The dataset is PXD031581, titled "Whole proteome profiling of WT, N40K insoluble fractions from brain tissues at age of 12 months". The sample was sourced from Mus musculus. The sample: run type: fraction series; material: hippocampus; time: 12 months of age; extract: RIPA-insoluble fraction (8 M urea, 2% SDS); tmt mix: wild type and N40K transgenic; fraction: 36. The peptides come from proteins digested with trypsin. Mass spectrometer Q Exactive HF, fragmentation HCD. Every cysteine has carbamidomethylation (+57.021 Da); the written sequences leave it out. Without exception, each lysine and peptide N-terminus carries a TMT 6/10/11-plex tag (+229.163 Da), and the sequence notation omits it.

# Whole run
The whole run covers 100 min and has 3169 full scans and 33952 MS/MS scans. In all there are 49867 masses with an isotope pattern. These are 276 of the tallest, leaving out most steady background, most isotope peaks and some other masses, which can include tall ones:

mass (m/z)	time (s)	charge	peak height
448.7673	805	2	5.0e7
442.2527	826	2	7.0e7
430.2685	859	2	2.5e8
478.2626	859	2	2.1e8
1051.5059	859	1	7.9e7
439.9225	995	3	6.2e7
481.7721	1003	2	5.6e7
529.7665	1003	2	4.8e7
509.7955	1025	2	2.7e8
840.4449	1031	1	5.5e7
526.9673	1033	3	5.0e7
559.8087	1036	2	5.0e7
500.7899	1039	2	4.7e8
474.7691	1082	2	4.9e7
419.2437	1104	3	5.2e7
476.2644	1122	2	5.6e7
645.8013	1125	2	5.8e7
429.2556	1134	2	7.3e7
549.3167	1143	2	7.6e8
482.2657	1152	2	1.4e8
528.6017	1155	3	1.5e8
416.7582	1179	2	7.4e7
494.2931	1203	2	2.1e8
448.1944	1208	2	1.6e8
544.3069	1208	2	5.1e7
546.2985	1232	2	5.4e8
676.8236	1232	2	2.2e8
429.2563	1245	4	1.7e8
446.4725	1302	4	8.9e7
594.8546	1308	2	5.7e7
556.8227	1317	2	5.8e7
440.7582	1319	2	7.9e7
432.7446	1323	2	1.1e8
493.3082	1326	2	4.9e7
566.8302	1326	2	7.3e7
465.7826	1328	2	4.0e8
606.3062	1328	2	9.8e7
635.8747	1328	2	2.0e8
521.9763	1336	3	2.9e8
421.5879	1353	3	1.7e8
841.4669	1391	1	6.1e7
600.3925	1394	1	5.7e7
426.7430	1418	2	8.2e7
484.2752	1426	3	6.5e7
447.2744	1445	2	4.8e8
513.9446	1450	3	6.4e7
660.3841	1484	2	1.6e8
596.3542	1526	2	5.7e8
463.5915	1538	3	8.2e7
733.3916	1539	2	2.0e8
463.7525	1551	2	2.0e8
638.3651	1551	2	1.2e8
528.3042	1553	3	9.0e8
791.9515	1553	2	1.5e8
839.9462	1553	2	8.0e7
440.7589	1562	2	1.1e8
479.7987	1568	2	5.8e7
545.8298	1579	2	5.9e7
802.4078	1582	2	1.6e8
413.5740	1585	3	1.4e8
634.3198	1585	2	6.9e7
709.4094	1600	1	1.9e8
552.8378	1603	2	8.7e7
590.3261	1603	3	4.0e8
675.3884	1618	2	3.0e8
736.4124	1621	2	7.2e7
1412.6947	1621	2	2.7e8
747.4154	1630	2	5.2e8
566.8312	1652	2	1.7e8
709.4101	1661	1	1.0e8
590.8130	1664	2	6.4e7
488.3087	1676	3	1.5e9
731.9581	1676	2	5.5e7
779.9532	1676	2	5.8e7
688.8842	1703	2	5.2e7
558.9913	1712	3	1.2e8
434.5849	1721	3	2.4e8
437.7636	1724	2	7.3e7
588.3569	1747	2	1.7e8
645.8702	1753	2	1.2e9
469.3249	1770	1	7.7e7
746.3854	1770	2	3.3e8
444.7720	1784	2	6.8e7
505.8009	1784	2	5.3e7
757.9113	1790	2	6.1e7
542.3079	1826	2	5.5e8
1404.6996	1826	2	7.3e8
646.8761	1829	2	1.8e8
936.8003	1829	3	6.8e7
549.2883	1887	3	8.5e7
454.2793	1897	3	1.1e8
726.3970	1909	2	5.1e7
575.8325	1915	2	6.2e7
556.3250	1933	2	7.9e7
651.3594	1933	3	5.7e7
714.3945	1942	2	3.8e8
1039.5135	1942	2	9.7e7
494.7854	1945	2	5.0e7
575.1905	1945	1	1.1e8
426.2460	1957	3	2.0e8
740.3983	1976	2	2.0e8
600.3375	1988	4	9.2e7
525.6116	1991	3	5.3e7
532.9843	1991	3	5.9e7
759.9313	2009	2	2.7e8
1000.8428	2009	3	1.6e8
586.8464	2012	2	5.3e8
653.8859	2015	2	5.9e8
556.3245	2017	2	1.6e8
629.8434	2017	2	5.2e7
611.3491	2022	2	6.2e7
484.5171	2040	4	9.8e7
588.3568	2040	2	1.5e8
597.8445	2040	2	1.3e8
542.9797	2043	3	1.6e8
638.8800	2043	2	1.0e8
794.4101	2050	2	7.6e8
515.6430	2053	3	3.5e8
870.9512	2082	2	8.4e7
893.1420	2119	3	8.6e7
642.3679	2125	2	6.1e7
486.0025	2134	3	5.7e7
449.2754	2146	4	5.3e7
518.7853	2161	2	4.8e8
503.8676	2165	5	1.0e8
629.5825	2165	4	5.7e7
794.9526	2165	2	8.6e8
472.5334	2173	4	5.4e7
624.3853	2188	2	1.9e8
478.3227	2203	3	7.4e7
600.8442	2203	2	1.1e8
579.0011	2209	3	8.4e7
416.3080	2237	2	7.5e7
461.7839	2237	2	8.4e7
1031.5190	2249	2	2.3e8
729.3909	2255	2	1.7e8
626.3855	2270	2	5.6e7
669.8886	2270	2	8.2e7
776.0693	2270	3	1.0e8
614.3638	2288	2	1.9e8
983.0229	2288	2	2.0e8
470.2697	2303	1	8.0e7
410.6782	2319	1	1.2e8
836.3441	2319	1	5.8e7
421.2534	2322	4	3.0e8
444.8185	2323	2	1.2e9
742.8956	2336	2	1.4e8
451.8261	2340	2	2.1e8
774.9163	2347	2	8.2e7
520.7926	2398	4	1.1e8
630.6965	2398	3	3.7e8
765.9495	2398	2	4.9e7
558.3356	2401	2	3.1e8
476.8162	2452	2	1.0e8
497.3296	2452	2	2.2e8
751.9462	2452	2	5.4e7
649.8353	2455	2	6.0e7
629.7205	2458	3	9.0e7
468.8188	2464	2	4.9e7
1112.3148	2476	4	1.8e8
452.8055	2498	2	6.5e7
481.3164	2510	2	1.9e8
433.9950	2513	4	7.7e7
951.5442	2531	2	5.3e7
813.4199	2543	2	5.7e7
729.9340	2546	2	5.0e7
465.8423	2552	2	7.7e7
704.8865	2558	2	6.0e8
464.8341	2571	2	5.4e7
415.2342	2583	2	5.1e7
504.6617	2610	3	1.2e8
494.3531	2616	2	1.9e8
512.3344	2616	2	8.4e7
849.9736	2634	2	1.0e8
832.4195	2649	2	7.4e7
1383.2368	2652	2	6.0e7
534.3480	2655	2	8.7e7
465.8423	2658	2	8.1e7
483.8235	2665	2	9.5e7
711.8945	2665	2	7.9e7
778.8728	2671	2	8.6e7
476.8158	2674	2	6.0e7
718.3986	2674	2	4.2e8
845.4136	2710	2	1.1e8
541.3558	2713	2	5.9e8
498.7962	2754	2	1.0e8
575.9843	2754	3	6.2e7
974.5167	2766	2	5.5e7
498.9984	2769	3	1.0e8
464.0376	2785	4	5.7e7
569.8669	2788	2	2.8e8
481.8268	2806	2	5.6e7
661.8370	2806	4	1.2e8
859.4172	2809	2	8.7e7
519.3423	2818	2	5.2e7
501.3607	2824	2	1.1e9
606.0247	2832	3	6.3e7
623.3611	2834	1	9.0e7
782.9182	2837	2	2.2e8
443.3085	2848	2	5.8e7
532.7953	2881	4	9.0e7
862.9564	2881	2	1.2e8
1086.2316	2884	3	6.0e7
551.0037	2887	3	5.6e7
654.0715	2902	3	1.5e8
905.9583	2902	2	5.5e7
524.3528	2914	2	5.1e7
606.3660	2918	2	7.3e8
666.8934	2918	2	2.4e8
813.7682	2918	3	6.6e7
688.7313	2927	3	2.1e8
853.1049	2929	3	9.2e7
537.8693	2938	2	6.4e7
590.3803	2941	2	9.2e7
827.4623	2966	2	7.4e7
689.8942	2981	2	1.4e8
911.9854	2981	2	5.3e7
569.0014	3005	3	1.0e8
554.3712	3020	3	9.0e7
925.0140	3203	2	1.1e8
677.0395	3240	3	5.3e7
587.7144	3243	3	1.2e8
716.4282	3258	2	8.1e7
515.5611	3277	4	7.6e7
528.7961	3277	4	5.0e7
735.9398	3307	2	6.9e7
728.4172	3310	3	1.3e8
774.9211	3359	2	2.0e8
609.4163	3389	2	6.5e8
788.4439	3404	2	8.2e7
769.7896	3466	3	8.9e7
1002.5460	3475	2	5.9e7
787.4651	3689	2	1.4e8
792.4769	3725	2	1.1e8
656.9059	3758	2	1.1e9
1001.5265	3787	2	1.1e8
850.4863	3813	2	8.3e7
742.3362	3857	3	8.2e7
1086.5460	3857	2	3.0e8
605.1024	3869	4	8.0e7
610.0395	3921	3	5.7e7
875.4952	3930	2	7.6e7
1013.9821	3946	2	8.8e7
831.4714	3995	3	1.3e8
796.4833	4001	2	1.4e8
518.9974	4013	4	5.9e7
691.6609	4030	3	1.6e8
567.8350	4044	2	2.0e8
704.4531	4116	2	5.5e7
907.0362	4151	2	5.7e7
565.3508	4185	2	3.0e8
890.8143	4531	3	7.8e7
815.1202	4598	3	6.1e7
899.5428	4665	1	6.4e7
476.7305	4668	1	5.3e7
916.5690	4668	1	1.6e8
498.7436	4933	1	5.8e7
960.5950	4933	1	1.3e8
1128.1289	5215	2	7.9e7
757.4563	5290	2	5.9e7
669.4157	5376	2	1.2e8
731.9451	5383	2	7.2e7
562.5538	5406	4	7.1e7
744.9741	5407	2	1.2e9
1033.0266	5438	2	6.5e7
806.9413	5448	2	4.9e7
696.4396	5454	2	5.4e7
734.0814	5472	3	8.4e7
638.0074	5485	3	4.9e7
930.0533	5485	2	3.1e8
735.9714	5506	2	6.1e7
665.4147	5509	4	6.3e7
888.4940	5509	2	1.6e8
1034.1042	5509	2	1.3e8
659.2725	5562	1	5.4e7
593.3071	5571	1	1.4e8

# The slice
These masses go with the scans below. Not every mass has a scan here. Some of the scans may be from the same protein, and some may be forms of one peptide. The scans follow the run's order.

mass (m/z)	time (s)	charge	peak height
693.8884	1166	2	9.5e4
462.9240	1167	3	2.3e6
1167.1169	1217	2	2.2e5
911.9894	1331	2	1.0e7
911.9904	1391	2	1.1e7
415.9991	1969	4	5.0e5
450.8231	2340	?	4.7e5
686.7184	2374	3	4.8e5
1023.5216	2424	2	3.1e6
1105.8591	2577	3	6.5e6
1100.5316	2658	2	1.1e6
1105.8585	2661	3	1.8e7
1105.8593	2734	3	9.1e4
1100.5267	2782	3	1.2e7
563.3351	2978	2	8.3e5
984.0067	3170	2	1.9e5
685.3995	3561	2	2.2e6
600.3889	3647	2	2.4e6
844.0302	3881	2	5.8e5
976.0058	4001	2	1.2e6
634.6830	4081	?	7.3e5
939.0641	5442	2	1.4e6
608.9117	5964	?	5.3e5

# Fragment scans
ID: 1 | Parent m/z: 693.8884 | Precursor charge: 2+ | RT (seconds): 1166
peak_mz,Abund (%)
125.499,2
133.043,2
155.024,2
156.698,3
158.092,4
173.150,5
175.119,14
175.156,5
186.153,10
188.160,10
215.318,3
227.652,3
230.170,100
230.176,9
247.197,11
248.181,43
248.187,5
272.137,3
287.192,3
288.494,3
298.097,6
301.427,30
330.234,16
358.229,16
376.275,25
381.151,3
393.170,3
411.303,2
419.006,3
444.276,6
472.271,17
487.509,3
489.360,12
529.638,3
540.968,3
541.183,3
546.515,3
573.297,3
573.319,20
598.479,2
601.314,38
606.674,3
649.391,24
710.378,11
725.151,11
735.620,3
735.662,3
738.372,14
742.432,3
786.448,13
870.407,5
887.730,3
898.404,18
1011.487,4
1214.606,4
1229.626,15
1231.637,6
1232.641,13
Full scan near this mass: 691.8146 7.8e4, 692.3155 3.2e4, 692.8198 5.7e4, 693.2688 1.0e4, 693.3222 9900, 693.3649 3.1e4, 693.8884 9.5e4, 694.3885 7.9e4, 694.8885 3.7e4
Peptide call: QNEHCLK
Match confidence: highly likely
From: Unconventional myosin-Vb (Myo5b, P21271)
Peak assignments: 133.043 (immonium C(cam)), 230.170 (whole tag), 330.234 (a1), 358.229 (b1), 376.275 (y1), 381.151 (int NEH), 444.276 (a2), 472.271 (b2), 489.360 (y2), 541.183 (int NEHC), 573.319 (a3), 601.314 (b3), 649.391 (y3), 710.378 (a4), 738.372 (b4), 786.448 (y4), 870.407 (a5), 898.404 (b5), 1011.487 (b6)

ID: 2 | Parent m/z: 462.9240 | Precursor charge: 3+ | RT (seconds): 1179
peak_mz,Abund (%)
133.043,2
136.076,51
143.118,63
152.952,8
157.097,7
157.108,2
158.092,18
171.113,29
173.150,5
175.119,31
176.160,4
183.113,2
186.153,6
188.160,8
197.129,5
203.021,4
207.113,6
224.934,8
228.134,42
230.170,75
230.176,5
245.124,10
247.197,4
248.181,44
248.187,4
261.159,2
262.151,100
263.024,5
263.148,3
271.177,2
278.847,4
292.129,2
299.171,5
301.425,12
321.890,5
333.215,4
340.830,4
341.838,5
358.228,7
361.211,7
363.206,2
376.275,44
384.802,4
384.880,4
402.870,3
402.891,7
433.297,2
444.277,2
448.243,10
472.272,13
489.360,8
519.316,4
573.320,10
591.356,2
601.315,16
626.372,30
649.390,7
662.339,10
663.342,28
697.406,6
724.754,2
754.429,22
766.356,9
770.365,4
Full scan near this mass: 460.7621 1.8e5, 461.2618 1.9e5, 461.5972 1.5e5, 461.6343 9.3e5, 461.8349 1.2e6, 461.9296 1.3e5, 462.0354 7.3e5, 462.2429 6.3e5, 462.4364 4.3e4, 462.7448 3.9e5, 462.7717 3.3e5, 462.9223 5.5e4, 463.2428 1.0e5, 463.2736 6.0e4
The same neutral mass as scan 1, at another charge and at about the same time. Shared peaks include scan 1's b1, b2, b3, y1, y2 and y3.
Peptide call: QNEHCLK
Match confidence: highly likely
From: Unconventional myosin-Vb (Myo5b, P21271)
Peak assignments: 133.043 (immonium C(cam)), 230.170 (whole tag), 358.228 (b1), 376.275 (y1), 444.277 (a2), 472.272 (b2), 489.360 (y2), 573.320 (a3), 601.315 (b3), 649.390 (y3)

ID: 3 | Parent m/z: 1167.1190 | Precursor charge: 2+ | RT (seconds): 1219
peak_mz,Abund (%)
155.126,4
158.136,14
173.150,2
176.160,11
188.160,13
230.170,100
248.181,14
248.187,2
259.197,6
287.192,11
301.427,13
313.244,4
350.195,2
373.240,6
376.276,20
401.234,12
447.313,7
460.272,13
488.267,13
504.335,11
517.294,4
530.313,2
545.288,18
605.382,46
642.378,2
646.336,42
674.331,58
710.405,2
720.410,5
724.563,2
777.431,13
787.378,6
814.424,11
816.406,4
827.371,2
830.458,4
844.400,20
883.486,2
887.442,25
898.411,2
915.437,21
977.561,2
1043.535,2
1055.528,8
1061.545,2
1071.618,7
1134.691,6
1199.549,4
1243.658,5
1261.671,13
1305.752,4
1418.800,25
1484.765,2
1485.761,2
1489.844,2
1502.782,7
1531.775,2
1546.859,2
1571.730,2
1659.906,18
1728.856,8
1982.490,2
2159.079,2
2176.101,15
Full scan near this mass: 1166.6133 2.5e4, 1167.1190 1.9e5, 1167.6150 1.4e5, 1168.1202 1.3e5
Peptide call: GNSGEP(+15.99)GAP(+15.99)GNKGDTGAK
Match confidence: highly likely
From: Collagen alpha-1(I) chain (Col1a1, P11087)
Peak assignments: 230.170 (whole tag), 259.197 (a1), 287.192 (b1), 373.240 (a2), 376.276 (y1), 401.234 (b2), 447.313 (y2), 460.272 (a3), 488.267 (b3), 504.335 (y3), 517.294 (a4), 530.313 (int KGD), 545.288 (b4), 605.382 (y4), 642.378 (int P(+15.99)GNK), 646.336 (a5), 674.331 (b5), 720.410 (y5), 777.431 (y6), 787.378 (b6), 814.424 (int P(+15.99)GNKGD), 816.406 (a7), 827.371 (b7-NH3), 830.458 (y13++), 844.400 (b7), 887.442 (a8), 898.411 (b8-NH3), 915.437 (b8), 1134.691 (y7), 1199.549 (b11), 1305.752 (y9), 1418.800 (y10), 1489.844 (y11), 1546.859 (y12), 1659.906 (y13), 1728.856 (b14)

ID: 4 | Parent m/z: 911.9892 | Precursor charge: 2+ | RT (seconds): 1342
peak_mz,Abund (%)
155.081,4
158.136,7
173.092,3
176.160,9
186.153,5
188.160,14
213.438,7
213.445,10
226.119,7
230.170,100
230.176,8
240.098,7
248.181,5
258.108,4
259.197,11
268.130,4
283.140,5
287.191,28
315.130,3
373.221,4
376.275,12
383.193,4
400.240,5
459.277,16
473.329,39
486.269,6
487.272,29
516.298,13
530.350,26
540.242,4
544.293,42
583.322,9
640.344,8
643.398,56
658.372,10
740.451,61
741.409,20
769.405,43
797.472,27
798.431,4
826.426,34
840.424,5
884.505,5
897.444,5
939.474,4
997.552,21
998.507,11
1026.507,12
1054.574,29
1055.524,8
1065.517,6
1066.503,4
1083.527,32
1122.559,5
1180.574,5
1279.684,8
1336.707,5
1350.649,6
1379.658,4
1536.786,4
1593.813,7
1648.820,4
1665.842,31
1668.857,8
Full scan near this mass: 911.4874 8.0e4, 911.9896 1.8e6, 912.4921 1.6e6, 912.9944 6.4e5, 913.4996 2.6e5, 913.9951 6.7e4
Peptide call: GP(+15.99)SGPQGP(+15.99)SGPP(+15.99)GPK
Match confidence: highly likely
From: Collagen alpha-1(I) chain (Col1a1, P11087)
Peak assignments: 155.081 (int GP), 226.119 (int PQ), 230.170 (whole tag), 240.098 (int P(+15.99)SG-H2O), 258.108 (int P(+15.99)SG), 259.197 (a1), 268.130 (int GPP(+15.99)), 283.140 (int GPQ), 287.191 (b1), 315.130 (int GP(+15.99)SG), 376.275 (y1), 400.240 (b2), 459.277 (a3), 473.329 (y2), 487.272 (b3), 516.298 (a4), 530.350 (y3), 540.242 (int P(+15.99)SGPQG), 544.293 (b4), 640.344 (y11++), 643.398 (y4), 740.451 (y5), 741.409 (a6), 769.405 (b6), 797.472 (y6), 798.431 (a7), 826.426 (b7), 884.505 (y7), 939.474 (b8), 997.552 (y8), 998.507 (a9), 1026.507 (b9), 1054.574 (y9), 1065.517 (b10-H2O), 1066.503 (b10-NH3), 1083.527 (b10), 1180.574 (b11), 1279.684 (y11), 1336.707 (y12), 1350.649 (b13), 1536.786 (y14)

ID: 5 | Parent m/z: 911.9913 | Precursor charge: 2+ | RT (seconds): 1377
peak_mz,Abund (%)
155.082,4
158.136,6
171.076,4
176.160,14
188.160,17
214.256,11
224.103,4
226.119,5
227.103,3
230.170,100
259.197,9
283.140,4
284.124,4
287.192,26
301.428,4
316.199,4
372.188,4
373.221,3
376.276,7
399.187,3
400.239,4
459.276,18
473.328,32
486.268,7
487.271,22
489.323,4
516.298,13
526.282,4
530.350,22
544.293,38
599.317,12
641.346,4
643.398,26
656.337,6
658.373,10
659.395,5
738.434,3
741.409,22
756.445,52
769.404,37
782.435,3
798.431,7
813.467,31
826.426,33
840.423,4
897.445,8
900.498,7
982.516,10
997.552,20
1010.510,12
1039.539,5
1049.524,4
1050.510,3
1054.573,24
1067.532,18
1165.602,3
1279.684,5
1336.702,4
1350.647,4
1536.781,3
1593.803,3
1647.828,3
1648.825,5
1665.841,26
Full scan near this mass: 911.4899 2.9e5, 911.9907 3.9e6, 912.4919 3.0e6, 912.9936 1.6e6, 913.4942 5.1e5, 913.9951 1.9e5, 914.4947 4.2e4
Same precursor as scan 4. A modification may sit on another residue here, which would move the fragments between the two sites. The peaks in common include scan 4's y2, y3, y4, y8, y9, y11, y12 and y14.
Peptide call: GP(+15.99)SGPQGPSGP(+15.99)P(+15.99)GPK
Match confidence: highly likely
From: Collagen alpha-1(I) chain (Col1a1, P11087)
Peak assignments: 155.082 (int GP), 171.076 (int GP(+15.99)), 226.119 (int PQ), 227.103 (int P(+15.99)P(+15.99)), 230.170 (whole tag), 259.197 (a1), 283.140 (int GPQ), 284.124 (int GP(+15.99)P(+15.99)), 287.192 (b1), 376.276 (y1), 400.239 (b2), 459.276 (a3), 473.328 (y2), 487.271 (b3), 516.298 (a4), 526.282 (b4-H2O), 530.350 (y3), 544.293 (b4), 641.346 (b5), 643.398 (y4), 741.409 (a6), 756.445 (y5), 769.404 (b6), 798.431 (a7), 813.467 (y6), 826.426 (b7), 900.498 (y7), 982.516 (a9), 997.552 (y8), 1010.510 (b9), 1039.539 (a10), 1049.524 (b10-H2O), 1050.510 (b10-NH3), 1054.573 (y9), 1067.532 (b10), 1165.602 (y10-NH3), 1279.684 (y11), 1336.702 (y12), 1350.647 (b13), 1536.781 (y14)

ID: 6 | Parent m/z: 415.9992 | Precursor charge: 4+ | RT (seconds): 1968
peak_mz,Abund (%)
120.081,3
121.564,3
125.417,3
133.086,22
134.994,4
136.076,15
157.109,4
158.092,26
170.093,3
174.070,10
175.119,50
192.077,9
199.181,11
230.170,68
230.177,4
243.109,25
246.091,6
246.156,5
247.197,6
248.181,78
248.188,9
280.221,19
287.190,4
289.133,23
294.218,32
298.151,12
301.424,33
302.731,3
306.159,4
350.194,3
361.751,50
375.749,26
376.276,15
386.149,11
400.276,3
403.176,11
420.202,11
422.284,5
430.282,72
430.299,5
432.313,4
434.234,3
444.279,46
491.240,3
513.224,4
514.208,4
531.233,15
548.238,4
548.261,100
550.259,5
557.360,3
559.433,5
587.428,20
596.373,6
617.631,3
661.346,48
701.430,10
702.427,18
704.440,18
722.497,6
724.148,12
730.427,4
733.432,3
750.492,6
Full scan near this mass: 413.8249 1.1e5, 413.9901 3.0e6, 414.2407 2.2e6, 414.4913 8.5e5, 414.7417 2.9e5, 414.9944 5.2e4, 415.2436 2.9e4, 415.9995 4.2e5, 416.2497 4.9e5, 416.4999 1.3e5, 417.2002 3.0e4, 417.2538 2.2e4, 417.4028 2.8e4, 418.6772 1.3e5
Peptide call: KYHIIGANMR
Match confidence: almost certain
From: Unconventional myosin-Vb (Myo5b, P21271)
Peak assignments: 136.076 (immonium Y), 157.109 (y1-H2O), 158.092 (y1-NH3), 175.119 (y1), 230.170 (whole tag), 243.109 (int GAN), 246.091 (int NM), 289.133 (y2-NH3), 294.218 (b1++), 306.159 (y2), 375.749 (b2++), 403.176 (y3-NH3), 420.202 (y3), 444.279 (b3++), 491.240 (y4), 531.233 (y5-NH3), 548.261 (y5), 557.360 (b5++), 559.433 (a1), 587.428 (b1), 661.346 (y6), 722.497 (a2), 750.492 (b2)

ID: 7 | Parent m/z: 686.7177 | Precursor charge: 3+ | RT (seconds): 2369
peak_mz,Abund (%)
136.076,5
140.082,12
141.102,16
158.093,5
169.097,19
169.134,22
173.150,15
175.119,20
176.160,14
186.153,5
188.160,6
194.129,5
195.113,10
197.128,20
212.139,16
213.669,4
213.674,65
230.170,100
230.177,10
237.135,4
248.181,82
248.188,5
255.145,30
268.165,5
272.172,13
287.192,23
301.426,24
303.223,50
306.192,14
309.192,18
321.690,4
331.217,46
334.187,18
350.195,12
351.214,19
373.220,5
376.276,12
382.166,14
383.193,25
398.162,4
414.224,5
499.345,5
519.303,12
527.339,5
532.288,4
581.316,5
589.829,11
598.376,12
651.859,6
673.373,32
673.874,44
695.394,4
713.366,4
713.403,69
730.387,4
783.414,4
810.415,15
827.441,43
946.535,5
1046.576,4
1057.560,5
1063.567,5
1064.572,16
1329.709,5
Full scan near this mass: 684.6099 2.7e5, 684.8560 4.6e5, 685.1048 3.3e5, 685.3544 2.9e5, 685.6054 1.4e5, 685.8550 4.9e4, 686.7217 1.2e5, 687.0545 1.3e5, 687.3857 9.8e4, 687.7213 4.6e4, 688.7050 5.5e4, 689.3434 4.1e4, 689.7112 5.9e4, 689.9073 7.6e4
Peptide call: TPVADPAPPRPPPYTPR
Match confidence: almost certain
From: DnaJ homolog subfamily C member 30, mitochondrial (Dnajc30, P59041)
Peak assignments: 136.076 (immonium Y), 158.093 (y1-NH3), 175.119 (y1), 230.170 (whole tag), 255.145 (y2-NH3), 268.165 (int PVA), 272.172 (y2), 303.223 (a1), 331.217 (b1), 351.214 (int PPR), 373.220 (y3), 383.193 (int PVAD), 414.224 (y7++), 499.345 (a3), 519.303 (int PAPPR), 527.339 (b3), 532.288 (y9-NH3++), 598.376 (b4), 673.373 (y12++), 673.874 (y12++ isotope), 695.394 (b5-H2O), 713.366 (y6-NH3), 713.403 (b5), 730.387 (y6), 810.415 (y7-NH3), 827.441 (y7), 1063.567 (y9-NH3)

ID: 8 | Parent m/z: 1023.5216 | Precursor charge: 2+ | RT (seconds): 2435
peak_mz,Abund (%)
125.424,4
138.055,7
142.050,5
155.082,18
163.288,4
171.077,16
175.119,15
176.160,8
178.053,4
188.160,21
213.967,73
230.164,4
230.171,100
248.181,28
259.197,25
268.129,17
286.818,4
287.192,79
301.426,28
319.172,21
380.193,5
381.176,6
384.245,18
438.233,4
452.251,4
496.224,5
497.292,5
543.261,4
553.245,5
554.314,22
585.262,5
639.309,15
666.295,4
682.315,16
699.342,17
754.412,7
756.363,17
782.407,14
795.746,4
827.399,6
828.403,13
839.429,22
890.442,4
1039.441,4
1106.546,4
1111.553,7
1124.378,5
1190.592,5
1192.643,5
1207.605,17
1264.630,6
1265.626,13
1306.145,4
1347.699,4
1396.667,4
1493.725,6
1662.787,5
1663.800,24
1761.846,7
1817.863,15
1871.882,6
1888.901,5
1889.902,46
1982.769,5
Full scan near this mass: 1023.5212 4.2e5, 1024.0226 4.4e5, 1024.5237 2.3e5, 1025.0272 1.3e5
Peptide call: GPP(+15.99)GPMGPP(+15.99)GLAGPPGESGR
Match confidence: more likely than not
From: Collagen alpha-1(I) chain (Col1a1, P11087), if the peptide is right
Peak assignments: 175.119 (y1), 230.171 (whole tag), 259.197 (a1), 268.129 (int PP(+15.99)G), 287.192 (b1), 319.172 (y3), 381.176 (int PPGE), 384.245 (b2), 452.251 (int PP(+15.99)GLA), 496.224 (int PP(+15.99)GPM), 497.292 (b3), 553.245 (int PP(+15.99)GPMG), 554.314 (b4), 585.262 (y6-NH3), 682.315 (y7-NH3), 699.342 (y7), 754.412 (a6), 756.363 (y8), 782.407 (b6), 827.399 (y9), 839.429 (b7), 1106.546 (b10), 1207.605 (y13), 1264.630 (y14), 1347.699 (b13), 1662.787 (y18)

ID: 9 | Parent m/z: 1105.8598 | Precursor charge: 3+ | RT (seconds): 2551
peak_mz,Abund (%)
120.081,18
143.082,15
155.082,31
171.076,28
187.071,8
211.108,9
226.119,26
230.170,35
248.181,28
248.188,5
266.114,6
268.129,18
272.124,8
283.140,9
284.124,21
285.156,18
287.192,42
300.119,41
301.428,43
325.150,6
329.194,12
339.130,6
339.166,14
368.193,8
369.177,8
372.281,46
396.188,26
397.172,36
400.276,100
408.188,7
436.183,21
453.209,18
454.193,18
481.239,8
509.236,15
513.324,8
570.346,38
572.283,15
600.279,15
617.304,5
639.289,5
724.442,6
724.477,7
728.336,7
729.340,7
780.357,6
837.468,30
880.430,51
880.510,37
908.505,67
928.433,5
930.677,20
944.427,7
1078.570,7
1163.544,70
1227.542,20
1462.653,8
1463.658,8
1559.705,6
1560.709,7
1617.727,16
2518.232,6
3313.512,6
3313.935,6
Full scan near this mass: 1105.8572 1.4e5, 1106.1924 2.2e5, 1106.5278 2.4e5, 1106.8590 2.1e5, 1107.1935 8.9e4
Peptide call: GLP(+15.99)GP(+15.99)PGAP(+15.99)GPQGFQGPP(+15.99)GEP(+15.99)GEP(+15.99)GGSGPMGPR
Match confidence: less likely
Runners-up: GLP(+15.99)GPP(+15.99)GAP(+15.99)GP(+15.99)QGFQGPPGEP(+15.99)GEP(+15.99)GGSGPMGPR (less likely)
From: Collagen alpha-1(I) chain (Col1a1, P11087), if the peptide is right
Peak assignments under the best match: 120.081 (immonium F), 226.119 (int PGA), 230.170 (whole tag), 268.129 (int GP(+15.99)P), 283.140 (int GPQ), 284.124 (int P(+15.99)GP(+15.99)), 287.192 (b1), 300.119 (int P(+15.99)GE), 325.150 (int GP(+15.99)PG), 329.194 (y3), 339.166 (int P(+15.99)PGA), 372.281 (a2), 396.188 (int P(+15.99)GPQ), 397.172 (int PP(+15.99)GE), 400.276 (b2), 453.209 (int P(+15.99)GPQG), 509.236 (int P(+15.99)GP(+15.99)PGA), 513.324 (b3), 570.346 (b4), 600.279 (int P(+15.99)GPQGF), 837.468 (b7), 880.510 (a8), 908.505 (b8), 928.433 (y10), 1078.570 (b10), 1227.542 (y13)

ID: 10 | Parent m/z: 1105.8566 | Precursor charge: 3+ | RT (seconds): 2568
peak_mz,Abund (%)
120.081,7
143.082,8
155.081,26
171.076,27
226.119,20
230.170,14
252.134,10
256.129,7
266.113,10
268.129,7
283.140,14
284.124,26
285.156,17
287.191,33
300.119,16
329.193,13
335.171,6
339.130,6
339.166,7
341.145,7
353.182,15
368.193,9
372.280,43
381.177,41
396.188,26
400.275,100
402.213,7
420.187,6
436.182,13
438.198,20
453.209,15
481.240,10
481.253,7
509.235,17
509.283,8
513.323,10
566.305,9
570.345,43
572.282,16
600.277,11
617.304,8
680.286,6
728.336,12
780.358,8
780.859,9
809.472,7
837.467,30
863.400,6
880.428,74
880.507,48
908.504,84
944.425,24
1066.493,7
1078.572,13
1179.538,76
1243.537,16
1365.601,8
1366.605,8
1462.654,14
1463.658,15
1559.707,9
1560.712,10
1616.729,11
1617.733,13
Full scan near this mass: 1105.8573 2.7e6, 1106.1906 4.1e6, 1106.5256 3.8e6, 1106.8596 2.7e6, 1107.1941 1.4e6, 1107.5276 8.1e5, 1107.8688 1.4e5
Peptide call: GLP(+15.99)GPP(+15.99)GAP(+15.99)GPQGFQGPPGEP(+15.99)GEP(+15.99)GGSGPM(+15.99)GPR
Match confidence: less likely
Runners-up: GLP(+15.99)GPP(+15.99)GAP(+15.99)GPQGFQGPPGEP(+15.99)GEP(+15.99)GGSGP(+15.99)MGPR (less likely)
From: Collagen alpha-1(I) chain (Col1a1, P11087), if the peptide is right
Peak assignments under the best match: 120.081 (immonium F), 230.170 (whole tag), 252.134 (int GPP), 266.113 (int PGE-H2O), 268.129 (int P(+15.99)GP), 283.140 (int GPQ), 284.124 (int PGE), 287.191 (b1), 300.119 (int GEP(+15.99)), 329.193 (y3), 339.166 (int PP(+15.99)GA), 372.280 (a2), 381.177 (int P(+15.99)GPP(+15.99)), 396.188 (int P(+15.99)GPQ), 400.275 (b2), 438.198 (int P(+15.99)GPP(+15.99)G), 453.209 (int P(+15.99)GPQG), 509.235 (int P(+15.99)GPP(+15.99)GA), 509.283 (y5-CH4SO), 513.323 (b3), 566.305 (y6-CH4SO), 570.345 (b4), 600.277 (int P(+15.99)GPQGF), 809.472 (a7), 837.467 (b7), 880.428 (y10-CH4SO), 880.507 (a8), 908.504 (b8), 944.425 (y10), 1066.493 (y12-CH4SO), 1078.572 (b10), 1179.538 (y13-CH4SO), 1243.537 (y13), 1365.601 (y15-CH4SO), 1366.605 (y15-CH4SO isotope), 1462.654 (y16-CH4SO), 1463.658 (y16-CH4SO isotope), 1559.707 (y17-CH4SO), 1560.712 (y17-CH4SO isotope), 1616.729 (y18-CH4SO), 1617.733 (y18-CH4SO isotope)

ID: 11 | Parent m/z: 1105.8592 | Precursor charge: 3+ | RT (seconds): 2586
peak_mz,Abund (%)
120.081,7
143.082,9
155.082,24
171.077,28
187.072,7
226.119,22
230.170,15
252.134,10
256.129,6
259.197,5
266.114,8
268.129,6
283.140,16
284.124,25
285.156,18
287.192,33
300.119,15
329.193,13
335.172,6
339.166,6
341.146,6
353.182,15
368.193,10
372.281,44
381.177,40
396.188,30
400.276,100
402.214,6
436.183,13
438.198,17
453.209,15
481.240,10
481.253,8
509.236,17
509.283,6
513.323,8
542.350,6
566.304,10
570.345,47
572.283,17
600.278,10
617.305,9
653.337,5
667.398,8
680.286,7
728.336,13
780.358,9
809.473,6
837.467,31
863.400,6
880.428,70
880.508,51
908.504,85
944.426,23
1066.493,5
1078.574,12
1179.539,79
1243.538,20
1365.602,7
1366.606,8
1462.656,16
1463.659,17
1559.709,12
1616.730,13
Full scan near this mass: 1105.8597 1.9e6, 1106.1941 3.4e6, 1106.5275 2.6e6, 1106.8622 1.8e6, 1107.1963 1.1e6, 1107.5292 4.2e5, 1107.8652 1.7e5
Peptide call: GLP(+15.99)GPP(+15.99)GAP(+15.99)GPQGFQGPPGEP(+15.99)GEP(+15.99)GGSGPM(+15.99)GPR
Match confidence: less likely
Runners-up: GLP(+15.99)GPP(+15.99)GAP(+15.99)GPQGFQGPPGEP(+15.99)GEP(+15.99)GGSGP(+15.99)MGPR (less likely)
From: Collagen alpha-1(I) chain (Col1a1, P11087), if the peptide is right
Peak assignments under the best match: 120.081 (immonium F), 230.170 (whole tag), 252.134 (int GPP), 259.197 (a1), 266.114 (int PGE-H2O), 268.129 (int P(+15.99)GP), 283.140 (int GPQ), 284.124 (int PGE), 287.192 (b1), 300.119 (int GEP(+15.99)), 329.193 (y3), 339.166 (int PP(+15.99)GA), 372.281 (a2), 381.177 (int P(+15.99)GPP(+15.99)), 396.188 (int P(+15.99)GPQ), 400.276 (b2), 438.198 (int P(+15.99)GPP(+15.99)G), 453.209 (int P(+15.99)GPQG), 509.236 (int P(+15.99)GPP(+15.99)GA), 509.283 (y5-CH4SO), 513.323 (b3), 542.350 (a4), 566.304 (y6-CH4SO), 570.345 (b4), 600.278 (int P(+15.99)GPQGF), 653.337 (y7-CH4SO), 667.398 (b5), 809.473 (a7), 837.467 (b7), 880.428 (y10-CH4SO), 880.508 (a8), 908.504 (b8), 944.426 (y10), 1066.493 (y12-CH4SO), 1078.574 (b10), 1179.539 (y13-CH4SO), 1243.538 (y13), 1365.602 (y15-CH4SO), 1366.606 (y15-CH4SO isotope), 1462.656 (y16-CH4SO), 1463.659 (y16-CH4SO isotope), 1559.709 (y17-CH4SO), 1616.730 (y18-CH4SO)

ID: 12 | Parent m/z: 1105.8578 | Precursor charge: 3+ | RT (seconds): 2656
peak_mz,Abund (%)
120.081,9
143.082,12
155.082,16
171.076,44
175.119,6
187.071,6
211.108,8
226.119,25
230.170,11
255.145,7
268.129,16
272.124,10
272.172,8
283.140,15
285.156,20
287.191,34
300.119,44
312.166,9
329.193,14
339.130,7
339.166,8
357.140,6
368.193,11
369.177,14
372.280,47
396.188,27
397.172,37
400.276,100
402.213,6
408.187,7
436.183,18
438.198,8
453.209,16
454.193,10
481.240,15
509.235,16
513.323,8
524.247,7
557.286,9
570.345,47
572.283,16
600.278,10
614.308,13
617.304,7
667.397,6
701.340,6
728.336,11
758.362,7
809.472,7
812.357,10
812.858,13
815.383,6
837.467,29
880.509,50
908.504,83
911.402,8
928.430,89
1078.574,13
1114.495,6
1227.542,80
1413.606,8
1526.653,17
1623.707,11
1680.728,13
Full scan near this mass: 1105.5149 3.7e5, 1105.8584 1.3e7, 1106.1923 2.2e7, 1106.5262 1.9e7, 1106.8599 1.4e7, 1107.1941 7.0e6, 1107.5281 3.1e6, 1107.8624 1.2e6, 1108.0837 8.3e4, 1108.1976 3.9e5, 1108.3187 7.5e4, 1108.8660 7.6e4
Peptide call: GLP(+15.99)GPP(+15.99)GAP(+15.99)GPQGFQGPP(+15.99)GEP(+15.99)GEP(+15.99)GGSGPMGPR
Match confidence: more likely than not
From: Collagen alpha-1(I) chain (Col1a1, P11087), if the peptide is right
Peak assignments: 120.081 (immonium F), 143.082 (int P(+15.99)G-CO), 155.082 (int GP), 171.076 (int P(+15.99)G), 175.119 (y1), 187.071 (int GE), 211.108 (int PP(+15.99)), 226.119 (int PQ), 230.170 (whole tag), 255.145 (y2-NH3), 268.129 (int P(+15.99)GP), 272.172 (y2), 283.140 (int GPQ), 287.191 (b1), 300.119 (int P(+15.99)GE), 312.166 (y3-NH3), 329.193 (y3), 339.166 (int PP(+15.99)GA), 357.140 (int GEP(+15.99)G), 372.280 (a2), 396.188 (int P(+15.99)GPQ), 397.172 (int PP(+15.99)GE), 400.276 (b2), 438.198 (int P(+15.99)GPP(+15.99)G), 453.209 (int P(+15.99)GPQG), 509.235 (int P(+15.99)GPP(+15.99)GA), 513.323 (b3), 557.286 (y5), 570.345 (b4), 600.278 (int P(+15.99)GPQGF), 614.308 (y6), 667.397 (b5), 701.340 (y7), 758.362 (y8), 809.472 (a7), 812.357 (y17++), 812.858 (y17++ isotope), 815.383 (y9), 837.467 (b7), 880.509 (a8), 908.504 (b8), 911.402 (y10-NH3), 928.430 (y10), 1078.574 (b10), 1114.495 (y12), 1227.542 (y13), 1413.606 (y15), 1526.653 (y16), 1623.707 (y17), 1680.728 (y18)

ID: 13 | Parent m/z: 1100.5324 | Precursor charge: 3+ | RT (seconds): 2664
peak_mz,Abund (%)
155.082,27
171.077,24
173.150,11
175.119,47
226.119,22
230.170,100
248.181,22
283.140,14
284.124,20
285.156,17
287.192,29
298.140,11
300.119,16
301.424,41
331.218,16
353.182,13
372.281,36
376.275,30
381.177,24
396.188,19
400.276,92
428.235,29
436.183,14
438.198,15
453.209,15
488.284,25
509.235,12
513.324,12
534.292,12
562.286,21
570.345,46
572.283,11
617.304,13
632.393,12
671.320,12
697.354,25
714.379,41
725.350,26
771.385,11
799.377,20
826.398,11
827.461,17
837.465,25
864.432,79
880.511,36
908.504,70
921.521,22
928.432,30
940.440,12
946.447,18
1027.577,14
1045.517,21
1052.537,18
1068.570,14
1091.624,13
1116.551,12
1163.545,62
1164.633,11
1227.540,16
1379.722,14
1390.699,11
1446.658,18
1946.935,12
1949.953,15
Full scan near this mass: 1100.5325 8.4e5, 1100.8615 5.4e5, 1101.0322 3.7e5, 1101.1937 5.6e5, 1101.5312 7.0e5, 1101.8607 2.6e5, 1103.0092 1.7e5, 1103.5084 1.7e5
Peptide call: GLP(+15.99)GPP(+15.99)GAP(+15.99)GPQGFQGPPGEP(+15.99)GEPGGSGPM(+15.99)GPR
Match confidence: less likely
From: Collagen alpha-1(I) chain (Col1a1, P11087), if the peptide is right
Peak assignments: 175.119 (y1), 230.170 (whole tag), 283.140 (int GPQ), 284.124 (int PGE), 287.192 (b1), 300.119 (int GEP(+15.99)), 372.281 (a2), 381.177 (int P(+15.99)GPP(+15.99)), 396.188 (int P(+15.99)GPQ), 400.276 (b2), 438.198 (int P(+15.99)GPP(+15.99)G), 453.209 (int P(+15.99)GPQG), 509.235 (int P(+15.99)GPP(+15.99)GA), 513.324 (b3), 570.345 (b4), 837.465 (b7), 864.432 (y10-CH4SO), 880.511 (a8), 908.504 (b8), 928.432 (y10), 1163.545 (y13-CH4SO), 1227.540 (y13), 1446.658 (y16-CH4SO)

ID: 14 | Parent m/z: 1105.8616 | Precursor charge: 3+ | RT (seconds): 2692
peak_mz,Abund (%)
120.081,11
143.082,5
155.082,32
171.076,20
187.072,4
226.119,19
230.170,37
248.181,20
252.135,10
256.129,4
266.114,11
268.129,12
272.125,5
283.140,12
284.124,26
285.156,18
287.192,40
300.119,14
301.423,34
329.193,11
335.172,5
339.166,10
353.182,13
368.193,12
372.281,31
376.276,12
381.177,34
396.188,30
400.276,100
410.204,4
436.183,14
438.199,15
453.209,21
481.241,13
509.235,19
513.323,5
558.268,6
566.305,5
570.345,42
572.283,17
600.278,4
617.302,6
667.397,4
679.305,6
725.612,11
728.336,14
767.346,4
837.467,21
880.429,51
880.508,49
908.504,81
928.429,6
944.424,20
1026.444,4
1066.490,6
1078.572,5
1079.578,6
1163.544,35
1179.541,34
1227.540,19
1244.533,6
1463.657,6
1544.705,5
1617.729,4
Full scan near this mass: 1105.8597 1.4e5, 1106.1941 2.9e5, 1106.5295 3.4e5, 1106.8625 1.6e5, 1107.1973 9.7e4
Peptide call: GLP(+15.99)GPP(+15.99)GAP(+15.99)GPQGFQGPP(+15.99)GEP(+15.99)GEP(+15.99)GGSGPMGPR
Match confidence: less likely
From: Collagen alpha-1(I) chain (Col1a1, P11087), if the peptide is right
Peak assignments: 120.081 (immonium F), 230.170 (whole tag), 268.129 (int P(+15.99)GP), 283.140 (int GPQ), 287.192 (b1), 300.119 (int P(+15.99)GE), 329.193 (y3), 339.166 (int PP(+15.99)GA), 372.281 (a2), 381.177 (int P(+15.99)GPP(+15.99)), 396.188 (int P(+15.99)GPQ), 400.276 (b2), 438.199 (int P(+15.99)GPP(+15.99)G), 453.209 (int P(+15.99)GPQG), 509.235 (int P(+15.99)GPP(+15.99)GA), 513.323 (b3), 558.268 (int PQGFQ), 570.345 (b4), 600.278 (int P(+15.99)GPQGF), 667.397 (b5), 837.467 (b7), 880.508 (a8), 908.504 (b8), 928.429 (y10), 1078.572 (b10), 1079.578 (b10 isotope), 1227.540 (y13)

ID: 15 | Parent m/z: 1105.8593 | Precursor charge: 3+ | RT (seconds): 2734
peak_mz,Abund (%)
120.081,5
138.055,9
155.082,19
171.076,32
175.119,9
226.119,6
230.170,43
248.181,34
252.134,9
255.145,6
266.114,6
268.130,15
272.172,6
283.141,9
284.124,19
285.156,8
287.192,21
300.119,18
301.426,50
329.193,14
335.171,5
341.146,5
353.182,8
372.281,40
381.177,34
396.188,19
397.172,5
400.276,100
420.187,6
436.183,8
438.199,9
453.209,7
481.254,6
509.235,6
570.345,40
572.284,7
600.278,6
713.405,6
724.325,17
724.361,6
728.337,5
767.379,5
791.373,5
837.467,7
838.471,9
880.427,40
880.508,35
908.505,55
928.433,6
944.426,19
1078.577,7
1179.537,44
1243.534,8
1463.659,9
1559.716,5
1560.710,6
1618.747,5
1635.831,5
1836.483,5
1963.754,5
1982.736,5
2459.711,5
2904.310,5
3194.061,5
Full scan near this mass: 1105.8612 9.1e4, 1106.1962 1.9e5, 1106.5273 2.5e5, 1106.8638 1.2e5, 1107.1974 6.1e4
Peptide call: GLP(+15.99)GPP(+15.99)GAP(+15.99)GPQGFQGPPGEP(+15.99)GEP(+15.99)GGSGPM(+15.99)GPR
Match confidence: less likely
From: Collagen alpha-1(I) chain (Col1a1, P11087), if the peptide is right
Peak assignments: 120.081 (immonium F), 175.119 (y1), 230.170 (whole tag), 252.134 (int GPP), 255.145 (y2-NH3), 266.114 (int PGE-H2O), 268.130 (int P(+15.99)GP), 272.172 (y2), 283.141 (int GPQ), 284.124 (int PGE), 287.192 (b1), 300.119 (int GEP(+15.99)), 329.193 (y3), 372.281 (a2), 381.177 (int P(+15.99)GPP(+15.99)), 396.188 (int P(+15.99)GPQ), 397.172 (int PGEP(+15.99)), 400.276 (b2), 438.199 (int P(+15.99)GPP(+15.99)G), 453.209 (int P(+15.99)GPQG), 509.235 (int P(+15.99)GPP(+15.99)GA), 570.345 (b4), 600.278 (int P(+15.99)GPQGF), 767.379 (y9-CH4SO), 837.467 (b7), 880.427 (y10-CH4SO), 880.508 (a8), 908.505 (b8), 944.426 (y10), 1078.577 (b10), 1179.537 (y13-CH4SO), 1243.534 (y13), 1559.716 (y17-CH4SO), 1560.710 (y17-CH4SO isotope), 1635.831 (b15)

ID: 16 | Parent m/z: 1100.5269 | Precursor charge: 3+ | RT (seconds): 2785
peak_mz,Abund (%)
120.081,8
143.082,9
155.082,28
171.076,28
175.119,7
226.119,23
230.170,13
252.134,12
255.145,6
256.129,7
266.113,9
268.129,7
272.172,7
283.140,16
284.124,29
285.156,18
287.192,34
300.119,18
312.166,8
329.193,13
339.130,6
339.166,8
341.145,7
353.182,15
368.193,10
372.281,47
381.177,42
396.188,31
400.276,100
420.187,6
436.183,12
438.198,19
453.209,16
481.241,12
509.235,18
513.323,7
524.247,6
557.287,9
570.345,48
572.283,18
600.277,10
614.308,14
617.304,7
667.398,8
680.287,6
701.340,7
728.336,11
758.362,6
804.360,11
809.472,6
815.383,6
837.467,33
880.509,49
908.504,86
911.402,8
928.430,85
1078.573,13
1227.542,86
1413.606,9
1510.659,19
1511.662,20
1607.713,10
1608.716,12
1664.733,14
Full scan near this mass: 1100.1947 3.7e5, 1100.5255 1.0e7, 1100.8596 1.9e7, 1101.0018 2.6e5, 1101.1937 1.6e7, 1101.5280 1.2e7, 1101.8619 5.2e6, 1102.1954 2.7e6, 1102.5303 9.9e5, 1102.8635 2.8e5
Peptide call: GLP(+15.99)GPP(+15.99)GAP(+15.99)GPQGFQGPPGEP(+15.99)GEP(+15.99)GGSGPMGPR
Match confidence: more likely than not
From: Collagen alpha-1(I) chain (Col1a1, P11087), if the peptide is right
Peak assignments: 120.081 (immonium F), 143.082 (int P(+15.99)G-CO), 155.082 (int GP), 171.076 (int P(+15.99)G), 175.119 (y1), 226.119 (int PQ), 230.170 (whole tag), 252.134 (int GPP), 255.145 (y2-NH3), 266.113 (int PGE-H2O), 268.129 (int P(+15.99)GP), 272.172 (y2), 283.140 (int GPQ), 284.124 (int PGE), 287.192 (b1), 300.119 (int GEP(+15.99)), 312.166 (y3-NH3), 329.193 (y3), 339.166 (int PP(+15.99)GA), 372.281 (a2), 381.177 (int P(+15.99)GPP(+15.99)), 396.188 (int P(+15.99)GPQ), 400.276 (b2), 438.198 (int P(+15.99)GPP(+15.99)G), 453.209 (int P(+15.99)GPQG), 509.235 (int P(+15.99)GPP(+15.99)GA), 513.323 (b3), 557.287 (y5), 570.345 (b4), 600.277 (int P(+15.99)GPQGF), 614.308 (y6), 667.398 (b5), 701.340 (y7), 758.362 (y8), 804.360 (y17++), 809.472 (a7), 815.383 (y9), 837.467 (b7), 880.509 (a8), 908.504 (b8), 911.402 (y10-NH3), 928.430 (y10), 1078.573 (b10), 1227.542 (y13), 1413.606 (y15), 1510.659 (y16), 1511.662 (y16 isotope), 1607.713 (y17), 1608.716 (y17 isotope), 1664.733 (y18)

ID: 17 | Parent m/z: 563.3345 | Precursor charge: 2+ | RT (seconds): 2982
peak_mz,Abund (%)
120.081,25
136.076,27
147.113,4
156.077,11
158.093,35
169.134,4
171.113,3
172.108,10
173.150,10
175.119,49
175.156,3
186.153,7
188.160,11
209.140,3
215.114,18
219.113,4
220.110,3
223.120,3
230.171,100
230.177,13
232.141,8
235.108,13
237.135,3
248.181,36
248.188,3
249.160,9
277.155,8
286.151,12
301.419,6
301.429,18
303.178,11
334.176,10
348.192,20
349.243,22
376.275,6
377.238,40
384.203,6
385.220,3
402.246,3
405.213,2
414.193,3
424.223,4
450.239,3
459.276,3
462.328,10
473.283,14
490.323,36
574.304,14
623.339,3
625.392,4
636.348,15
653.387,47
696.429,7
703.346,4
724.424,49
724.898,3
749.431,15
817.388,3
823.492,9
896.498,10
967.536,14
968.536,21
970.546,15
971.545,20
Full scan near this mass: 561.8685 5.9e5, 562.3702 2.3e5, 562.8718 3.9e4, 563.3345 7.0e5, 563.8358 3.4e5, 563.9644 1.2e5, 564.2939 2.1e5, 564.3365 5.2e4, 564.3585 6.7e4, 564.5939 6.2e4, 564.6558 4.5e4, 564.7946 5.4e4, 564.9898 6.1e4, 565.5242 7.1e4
Peptide call: FIYAVAGR
Match confidence: almost certain
From: Kelch-like protein 15 (Klhl15, A2AAX3)
Peak assignments: 120.081 (immonium F), 136.076 (immonium Y), 158.093 (y1-NH3), 171.113 (int AV), 175.119 (y1), 215.114 (y2-NH3), 230.171 (whole tag), 232.141 (y2), 235.108 (int YA), 249.160 (int IY-CO), 277.155 (int IY), 286.151 (y3-NH3), 303.178 (y3), 334.176 (int YAV), 348.192 (int IYA), 349.243 (a1), 377.238 (b1), 385.220 (y4-NH3), 402.246 (y4), 405.213 (int YAVA), 462.328 (a2), 473.283 (y5), 490.323 (b2), 625.392 (a3), 636.348 (y6), 653.387 (b3), 696.429 (a4), 724.424 (b4), 749.431 (y7), 823.492 (b5)

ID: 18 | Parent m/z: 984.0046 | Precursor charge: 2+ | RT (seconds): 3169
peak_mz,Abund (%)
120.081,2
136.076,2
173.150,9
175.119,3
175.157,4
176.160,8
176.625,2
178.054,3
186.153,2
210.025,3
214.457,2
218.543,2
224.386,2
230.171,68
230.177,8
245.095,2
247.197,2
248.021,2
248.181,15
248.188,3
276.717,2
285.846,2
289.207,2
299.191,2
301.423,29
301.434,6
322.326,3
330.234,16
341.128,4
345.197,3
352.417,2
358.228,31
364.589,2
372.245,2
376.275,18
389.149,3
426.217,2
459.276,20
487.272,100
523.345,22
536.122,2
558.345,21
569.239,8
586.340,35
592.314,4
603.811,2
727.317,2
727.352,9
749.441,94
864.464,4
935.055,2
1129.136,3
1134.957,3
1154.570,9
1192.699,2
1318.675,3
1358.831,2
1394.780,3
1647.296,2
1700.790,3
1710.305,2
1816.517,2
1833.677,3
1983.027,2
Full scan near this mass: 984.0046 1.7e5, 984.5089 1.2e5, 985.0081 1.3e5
Peptide call: QEVPM(+15.99)CIDPEFK
Match confidence: almost certain
From: Constitutive coactivator of peroxisome proliferator-activated receptor gamma (Fam120b, Q6RI63)
Peak assignments: 120.081 (immonium F), 230.171 (whole tag), 245.095 (int PM(+15.99)), 330.234 (a1), 358.228 (b1), 376.275 (y1), 389.149 (int CID), 459.276 (a2), 487.272 (b2), 523.345 (y2), 558.345 (a3), 586.340 (b3), 749.441 (y4), 864.464 (y5), 1154.570 (b8-CH4SO)

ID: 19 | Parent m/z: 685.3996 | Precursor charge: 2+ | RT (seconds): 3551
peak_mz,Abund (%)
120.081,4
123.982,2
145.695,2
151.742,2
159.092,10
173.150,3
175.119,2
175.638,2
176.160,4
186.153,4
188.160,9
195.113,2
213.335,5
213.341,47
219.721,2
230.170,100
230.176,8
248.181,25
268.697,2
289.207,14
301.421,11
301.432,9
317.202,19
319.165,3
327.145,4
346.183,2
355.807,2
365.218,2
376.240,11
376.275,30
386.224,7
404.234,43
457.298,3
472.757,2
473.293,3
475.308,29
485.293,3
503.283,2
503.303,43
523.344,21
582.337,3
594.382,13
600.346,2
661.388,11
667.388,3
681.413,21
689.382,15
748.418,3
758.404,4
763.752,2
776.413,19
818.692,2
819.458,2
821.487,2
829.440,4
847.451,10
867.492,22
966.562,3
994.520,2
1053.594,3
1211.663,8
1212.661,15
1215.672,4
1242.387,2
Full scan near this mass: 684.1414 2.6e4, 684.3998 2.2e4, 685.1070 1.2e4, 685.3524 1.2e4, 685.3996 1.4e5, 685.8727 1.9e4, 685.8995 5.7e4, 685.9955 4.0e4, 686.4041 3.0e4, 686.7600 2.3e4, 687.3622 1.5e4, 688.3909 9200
Peptide call: SSVWSAFK
Match confidence: almost certain
From: DnaJ heat shock protein family (Hsp40) member C13 (Dnajc13, D4AFX7)
Peak assignments: 120.081 (immonium F), 159.092 (immonium W), 230.170 (whole tag), 289.207 (a1), 317.202 (b1), 376.240 (a2), 376.275 (y1), 386.224 (b2-H2O), 404.234 (b2), 475.308 (a3), 485.293 (b3-H2O), 503.303 (b3), 523.344 (y2), 594.382 (y3), 661.388 (a4), 681.413 (y4), 689.382 (b4), 748.418 (a5), 758.404 (b5-H2O), 776.413 (b5), 819.458 (a6), 829.440 (b6-H2O), 847.451 (b6), 867.492 (y5), 966.562 (y6), 994.520 (b7), 1053.594 (y7)

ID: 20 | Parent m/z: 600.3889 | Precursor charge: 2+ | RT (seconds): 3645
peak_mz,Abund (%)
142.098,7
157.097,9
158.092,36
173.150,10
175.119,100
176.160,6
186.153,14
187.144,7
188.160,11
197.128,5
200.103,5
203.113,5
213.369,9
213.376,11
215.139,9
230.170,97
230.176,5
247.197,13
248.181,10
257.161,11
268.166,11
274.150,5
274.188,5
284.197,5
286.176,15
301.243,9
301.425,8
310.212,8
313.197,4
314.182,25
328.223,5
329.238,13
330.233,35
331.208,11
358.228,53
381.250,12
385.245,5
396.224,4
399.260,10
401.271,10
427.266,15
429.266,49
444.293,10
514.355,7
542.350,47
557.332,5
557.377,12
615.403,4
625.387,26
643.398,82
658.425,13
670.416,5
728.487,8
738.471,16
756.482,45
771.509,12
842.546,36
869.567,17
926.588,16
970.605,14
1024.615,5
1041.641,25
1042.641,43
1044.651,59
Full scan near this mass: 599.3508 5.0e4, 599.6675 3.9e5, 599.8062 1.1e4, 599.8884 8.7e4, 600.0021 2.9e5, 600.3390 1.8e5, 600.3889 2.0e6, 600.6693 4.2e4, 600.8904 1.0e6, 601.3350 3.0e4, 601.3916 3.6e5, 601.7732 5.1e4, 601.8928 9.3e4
Peptide call: QALTLLGVR
Match confidence: almost certain
From: Unconventional myosin-Vb (Myo5b, P21271)
Peak assignments: 157.097 (int GV), 158.092 (y1-NH3), 175.119 (y1), 187.144 (int LT-CO), 197.128 (int LT-H2O), 215.139 (int LT), 230.170 (whole tag), 257.161 (y2-NH3), 268.166 (int ALT-H2O), 274.188 (y2), 284.197 (int LLG), 286.176 (int ALT), 310.212 (int LTL-H2O), 313.197 (y3-H2O), 314.182 (y3-NH3), 328.223 (int LTL), 330.233 (a1), 331.208 (y3), 358.228 (b1), 385.245 (int TLLG), 399.260 (int ALTL), 401.271 (a2), 427.266 (y4-NH3), 429.266 (b2), 444.293 (y4), 514.355 (a3), 542.350 (b3), 557.377 (y5), 615.403 (a4), 625.387 (b4-H2O), 643.398 (b4), 658.425 (y6), 728.487 (a5), 738.471 (b5-H2O), 756.482 (b5), 771.509 (y7), 842.546 (y8), 869.567 (b6), 926.588 (b7)

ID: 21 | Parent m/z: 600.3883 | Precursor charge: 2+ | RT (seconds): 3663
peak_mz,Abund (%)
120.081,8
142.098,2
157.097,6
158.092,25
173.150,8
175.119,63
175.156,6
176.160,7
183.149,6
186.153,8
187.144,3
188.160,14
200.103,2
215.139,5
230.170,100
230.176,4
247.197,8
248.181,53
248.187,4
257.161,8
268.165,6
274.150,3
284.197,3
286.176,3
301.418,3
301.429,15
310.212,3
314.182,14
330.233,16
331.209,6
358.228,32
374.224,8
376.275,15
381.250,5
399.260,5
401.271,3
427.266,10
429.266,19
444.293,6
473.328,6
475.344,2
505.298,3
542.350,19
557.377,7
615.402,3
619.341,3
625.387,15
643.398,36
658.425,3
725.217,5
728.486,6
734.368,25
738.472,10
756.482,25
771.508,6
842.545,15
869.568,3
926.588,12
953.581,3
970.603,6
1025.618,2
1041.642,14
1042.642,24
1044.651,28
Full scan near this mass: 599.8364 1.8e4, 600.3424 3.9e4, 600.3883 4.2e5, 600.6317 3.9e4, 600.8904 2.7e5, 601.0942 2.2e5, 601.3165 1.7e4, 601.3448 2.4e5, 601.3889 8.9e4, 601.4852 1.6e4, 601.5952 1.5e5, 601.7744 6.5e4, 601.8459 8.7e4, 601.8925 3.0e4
Same precursor as scan 20 and at about the same time. Recurring here: scan 20's b7, y1, y3, y4, y5, y6, y7 and y8.
Peptide call: QALTLLGVR
Match confidence: almost certain
From: Unconventional myosin-Vb (Myo5b, P21271)
Peak assignments: 157.097 (int GV), 158.092 (y1-NH3), 175.119 (y1), 187.144 (int LT-CO), 215.139 (int LT), 230.170 (whole tag), 257.161 (y2-NH3), 268.165 (int ALT-H2O), 284.197 (int LLG), 286.176 (int ALT), 314.182 (y3-NH3), 330.233 (a1), 331.209 (y3), 358.228 (b1), 399.260 (int ALTL), 401.271 (a2), 427.266 (y4-NH3), 429.266 (b2), 444.293 (y4), 542.350 (b3), 557.377 (y5), 615.402 (a4), 625.387 (b4-H2O), 643.398 (b4), 658.425 (y6), 728.486 (a5), 738.472 (b5-H2O), 756.482 (b5), 771.508 (y7), 842.545 (y8), 869.568 (b6), 926.588 (b7)

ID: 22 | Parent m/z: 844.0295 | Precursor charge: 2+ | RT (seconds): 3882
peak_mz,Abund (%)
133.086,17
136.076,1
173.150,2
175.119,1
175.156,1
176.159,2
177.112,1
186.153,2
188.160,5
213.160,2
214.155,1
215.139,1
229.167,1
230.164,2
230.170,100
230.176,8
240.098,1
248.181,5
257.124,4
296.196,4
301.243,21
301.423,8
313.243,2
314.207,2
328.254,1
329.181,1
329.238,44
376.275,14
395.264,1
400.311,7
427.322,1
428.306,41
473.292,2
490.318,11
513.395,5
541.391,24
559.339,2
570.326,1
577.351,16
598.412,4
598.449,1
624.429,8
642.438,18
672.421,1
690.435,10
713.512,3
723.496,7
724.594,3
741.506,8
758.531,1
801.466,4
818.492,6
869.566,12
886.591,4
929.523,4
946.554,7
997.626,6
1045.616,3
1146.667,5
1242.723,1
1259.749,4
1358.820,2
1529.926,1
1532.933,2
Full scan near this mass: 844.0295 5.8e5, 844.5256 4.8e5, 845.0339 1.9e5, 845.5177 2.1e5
Peptide call: VVITVQQLSNK
Match confidence: almost certain
From: Rab GTPase-activating protein 1-like (Rabgap1l, A6H6A9)
Peak assignments: 213.160 (int VI), 215.139 (int IT), 230.170 (whole tag), 257.124 (int QQ), 296.196 (int VIT-H2O), 301.243 (a1), 314.207 (int VIT), 329.181 (int TVQ), 329.238 (b1), 376.275 (y1), 400.311 (a2), 428.306 (b2), 473.292 (y2-NH3), 490.318 (y2), 513.395 (a3), 541.391 (b3), 559.339 (y3-H2O), 577.351 (y3), 624.429 (b4-H2O), 642.438 (b4), 672.421 (y4-H2O), 690.435 (y4), 713.512 (a5), 723.496 (b5-H2O), 741.506 (b5), 801.466 (y5-NH3), 818.492 (y5), 869.566 (b6), 929.523 (y6-NH3), 946.554 (y6), 997.626 (b7), 1045.616 (y7), 1146.667 (y8), 1242.723 (y9-NH3), 1259.749 (y9), 1358.820 (y10)

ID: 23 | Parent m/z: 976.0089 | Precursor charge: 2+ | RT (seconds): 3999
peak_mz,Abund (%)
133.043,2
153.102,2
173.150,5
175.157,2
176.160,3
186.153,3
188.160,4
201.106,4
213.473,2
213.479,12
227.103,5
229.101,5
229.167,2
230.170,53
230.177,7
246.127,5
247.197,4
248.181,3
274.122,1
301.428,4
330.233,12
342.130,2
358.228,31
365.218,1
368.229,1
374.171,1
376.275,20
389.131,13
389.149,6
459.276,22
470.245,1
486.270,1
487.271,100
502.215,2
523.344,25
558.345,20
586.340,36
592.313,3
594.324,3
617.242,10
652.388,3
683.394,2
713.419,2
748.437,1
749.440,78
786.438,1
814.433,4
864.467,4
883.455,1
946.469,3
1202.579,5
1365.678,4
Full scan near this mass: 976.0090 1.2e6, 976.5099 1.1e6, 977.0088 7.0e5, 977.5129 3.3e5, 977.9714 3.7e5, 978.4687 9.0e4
Against scan 18, the neutral mass is about 15.99 Da lighter. Shared peaks include that scan's b1, b2, b3, y1, y2, y4 and y5.
Peptide call: QEVPMCIDPEFK
Match confidence: almost certain
From: Constitutive coactivator of peroxisome proliferator-activated receptor gamma (Fam120b, Q6RI63)
Peak assignments: 133.043 (immonium C(cam)), 201.106 (int PM-CO), 227.103 (int PE), 229.101 (int PM), 230.170 (whole tag), 246.127 (int CI-CO), 274.122 (int CI), 330.233 (a1), 342.130 (int DPE), 358.228 (b1), 374.171 (int PEF), 376.275 (y1), 389.131 (int PMC), 389.149 (int CID), 459.276 (a2), 470.245 (b2-NH3), 487.271 (b2), 502.215 (int PMCI), 523.344 (y2), 558.345 (a3), 586.340 (b3), 617.242 (int PMCID), 652.388 (y3), 683.394 (b4), 749.440 (y4), 786.438 (a5), 814.433 (b5), 864.467 (y5), 1202.579 (b8), 1365.678 (y9)

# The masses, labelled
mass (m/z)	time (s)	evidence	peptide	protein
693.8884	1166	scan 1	QNEHCLK	Myo5b
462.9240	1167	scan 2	QNEHCLK	Myo5b
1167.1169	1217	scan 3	GNSGEP(+15.99)GAP(+15.99)GNKGDTGAK	Col1a1
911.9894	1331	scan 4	GP(+15.99)SGPQGP(+15.99)SGPP(+15.99)GPK	Col1a1
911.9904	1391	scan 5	GP(+15.99)SGPQGPSGP(+15.99)P(+15.99)GPK	Col1a1
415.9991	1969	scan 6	KYHIIGANMR	Myo5b
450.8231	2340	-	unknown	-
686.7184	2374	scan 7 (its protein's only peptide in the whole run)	TPVADPAPPRPPPYTPR	Dnajc30 (rests on one peptide)
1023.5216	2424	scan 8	GPP(+15.99)GPMGPP(+15.99)GLAGPPGESGR (uncertain)	Col1a1, if the peptide is right
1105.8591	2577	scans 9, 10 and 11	GLP(+15.99)GPP(+15.99)GAP(+15.99)GPQGFQGPPGEP(+15.99)GEP(+15.99)GGSGPM(+15.99)GPR (only a guess)	Col1a1, if the peptide is right
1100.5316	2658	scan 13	GLP(+15.99)GPP(+15.99)GAP(+15.99)GPQGFQGPPGEP(+15.99)GEPGGSGPM(+15.99)GPR (only a guess)	Col1a1, if the peptide is right
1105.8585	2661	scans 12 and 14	GLP(+15.99)GPP(+15.99)GAP(+15.99)GPQGFQGPP(+15.99)GEP(+15.99)GEP(+15.99)GGSGPMGPR (uncertain)	Col1a1, if the peptide is right
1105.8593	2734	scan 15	GLP(+15.99)GPP(+15.99)GAP(+15.99)GPQGFQGPPGEP(+15.99)GEP(+15.99)GGSGPM(+15.99)GPR (only a guess)	Col1a1, if the peptide is right
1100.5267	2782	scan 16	GLP(+15.99)GPP(+15.99)GAP(+15.99)GPQGFQGPPGEP(+15.99)GEP(+15.99)GGSGPMGPR (uncertain)	Col1a1, if the peptide is right
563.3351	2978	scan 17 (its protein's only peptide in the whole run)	FIYAVAGR	Klhl15 (rests on one peptide)
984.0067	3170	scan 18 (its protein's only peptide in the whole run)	QEVPM(+15.99)CIDPEFK	Fam120b (rests on one peptide)
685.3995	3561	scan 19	SSVWSAFK	Dnajc13
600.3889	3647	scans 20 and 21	QALTLLGVR	Myo5b
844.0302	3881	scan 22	VVITVQQLSNK	Rabgap1l
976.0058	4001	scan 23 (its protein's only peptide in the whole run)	QEVPMCIDPEFK	Fam120b (rests on one peptide)
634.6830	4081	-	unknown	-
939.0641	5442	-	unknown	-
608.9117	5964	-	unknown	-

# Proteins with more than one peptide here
- Scans 1, 2, 6, 20 and 21: 3 peptides of Unconventional myosin-Vb (Myo5b, P21271). These scans cover residues 231-240, 310-318 and 1547-1553 of its 1818 residues.
- Scans 3, 4 and 5: 2 peptides of Collagen alpha-1(I) chain (Col1a1, P11087). These scans cover residues 405-437 of its 1453 residues. Scans 8, 9, 10, 11, 12, 13, 14, 15 and 16 may belong here too.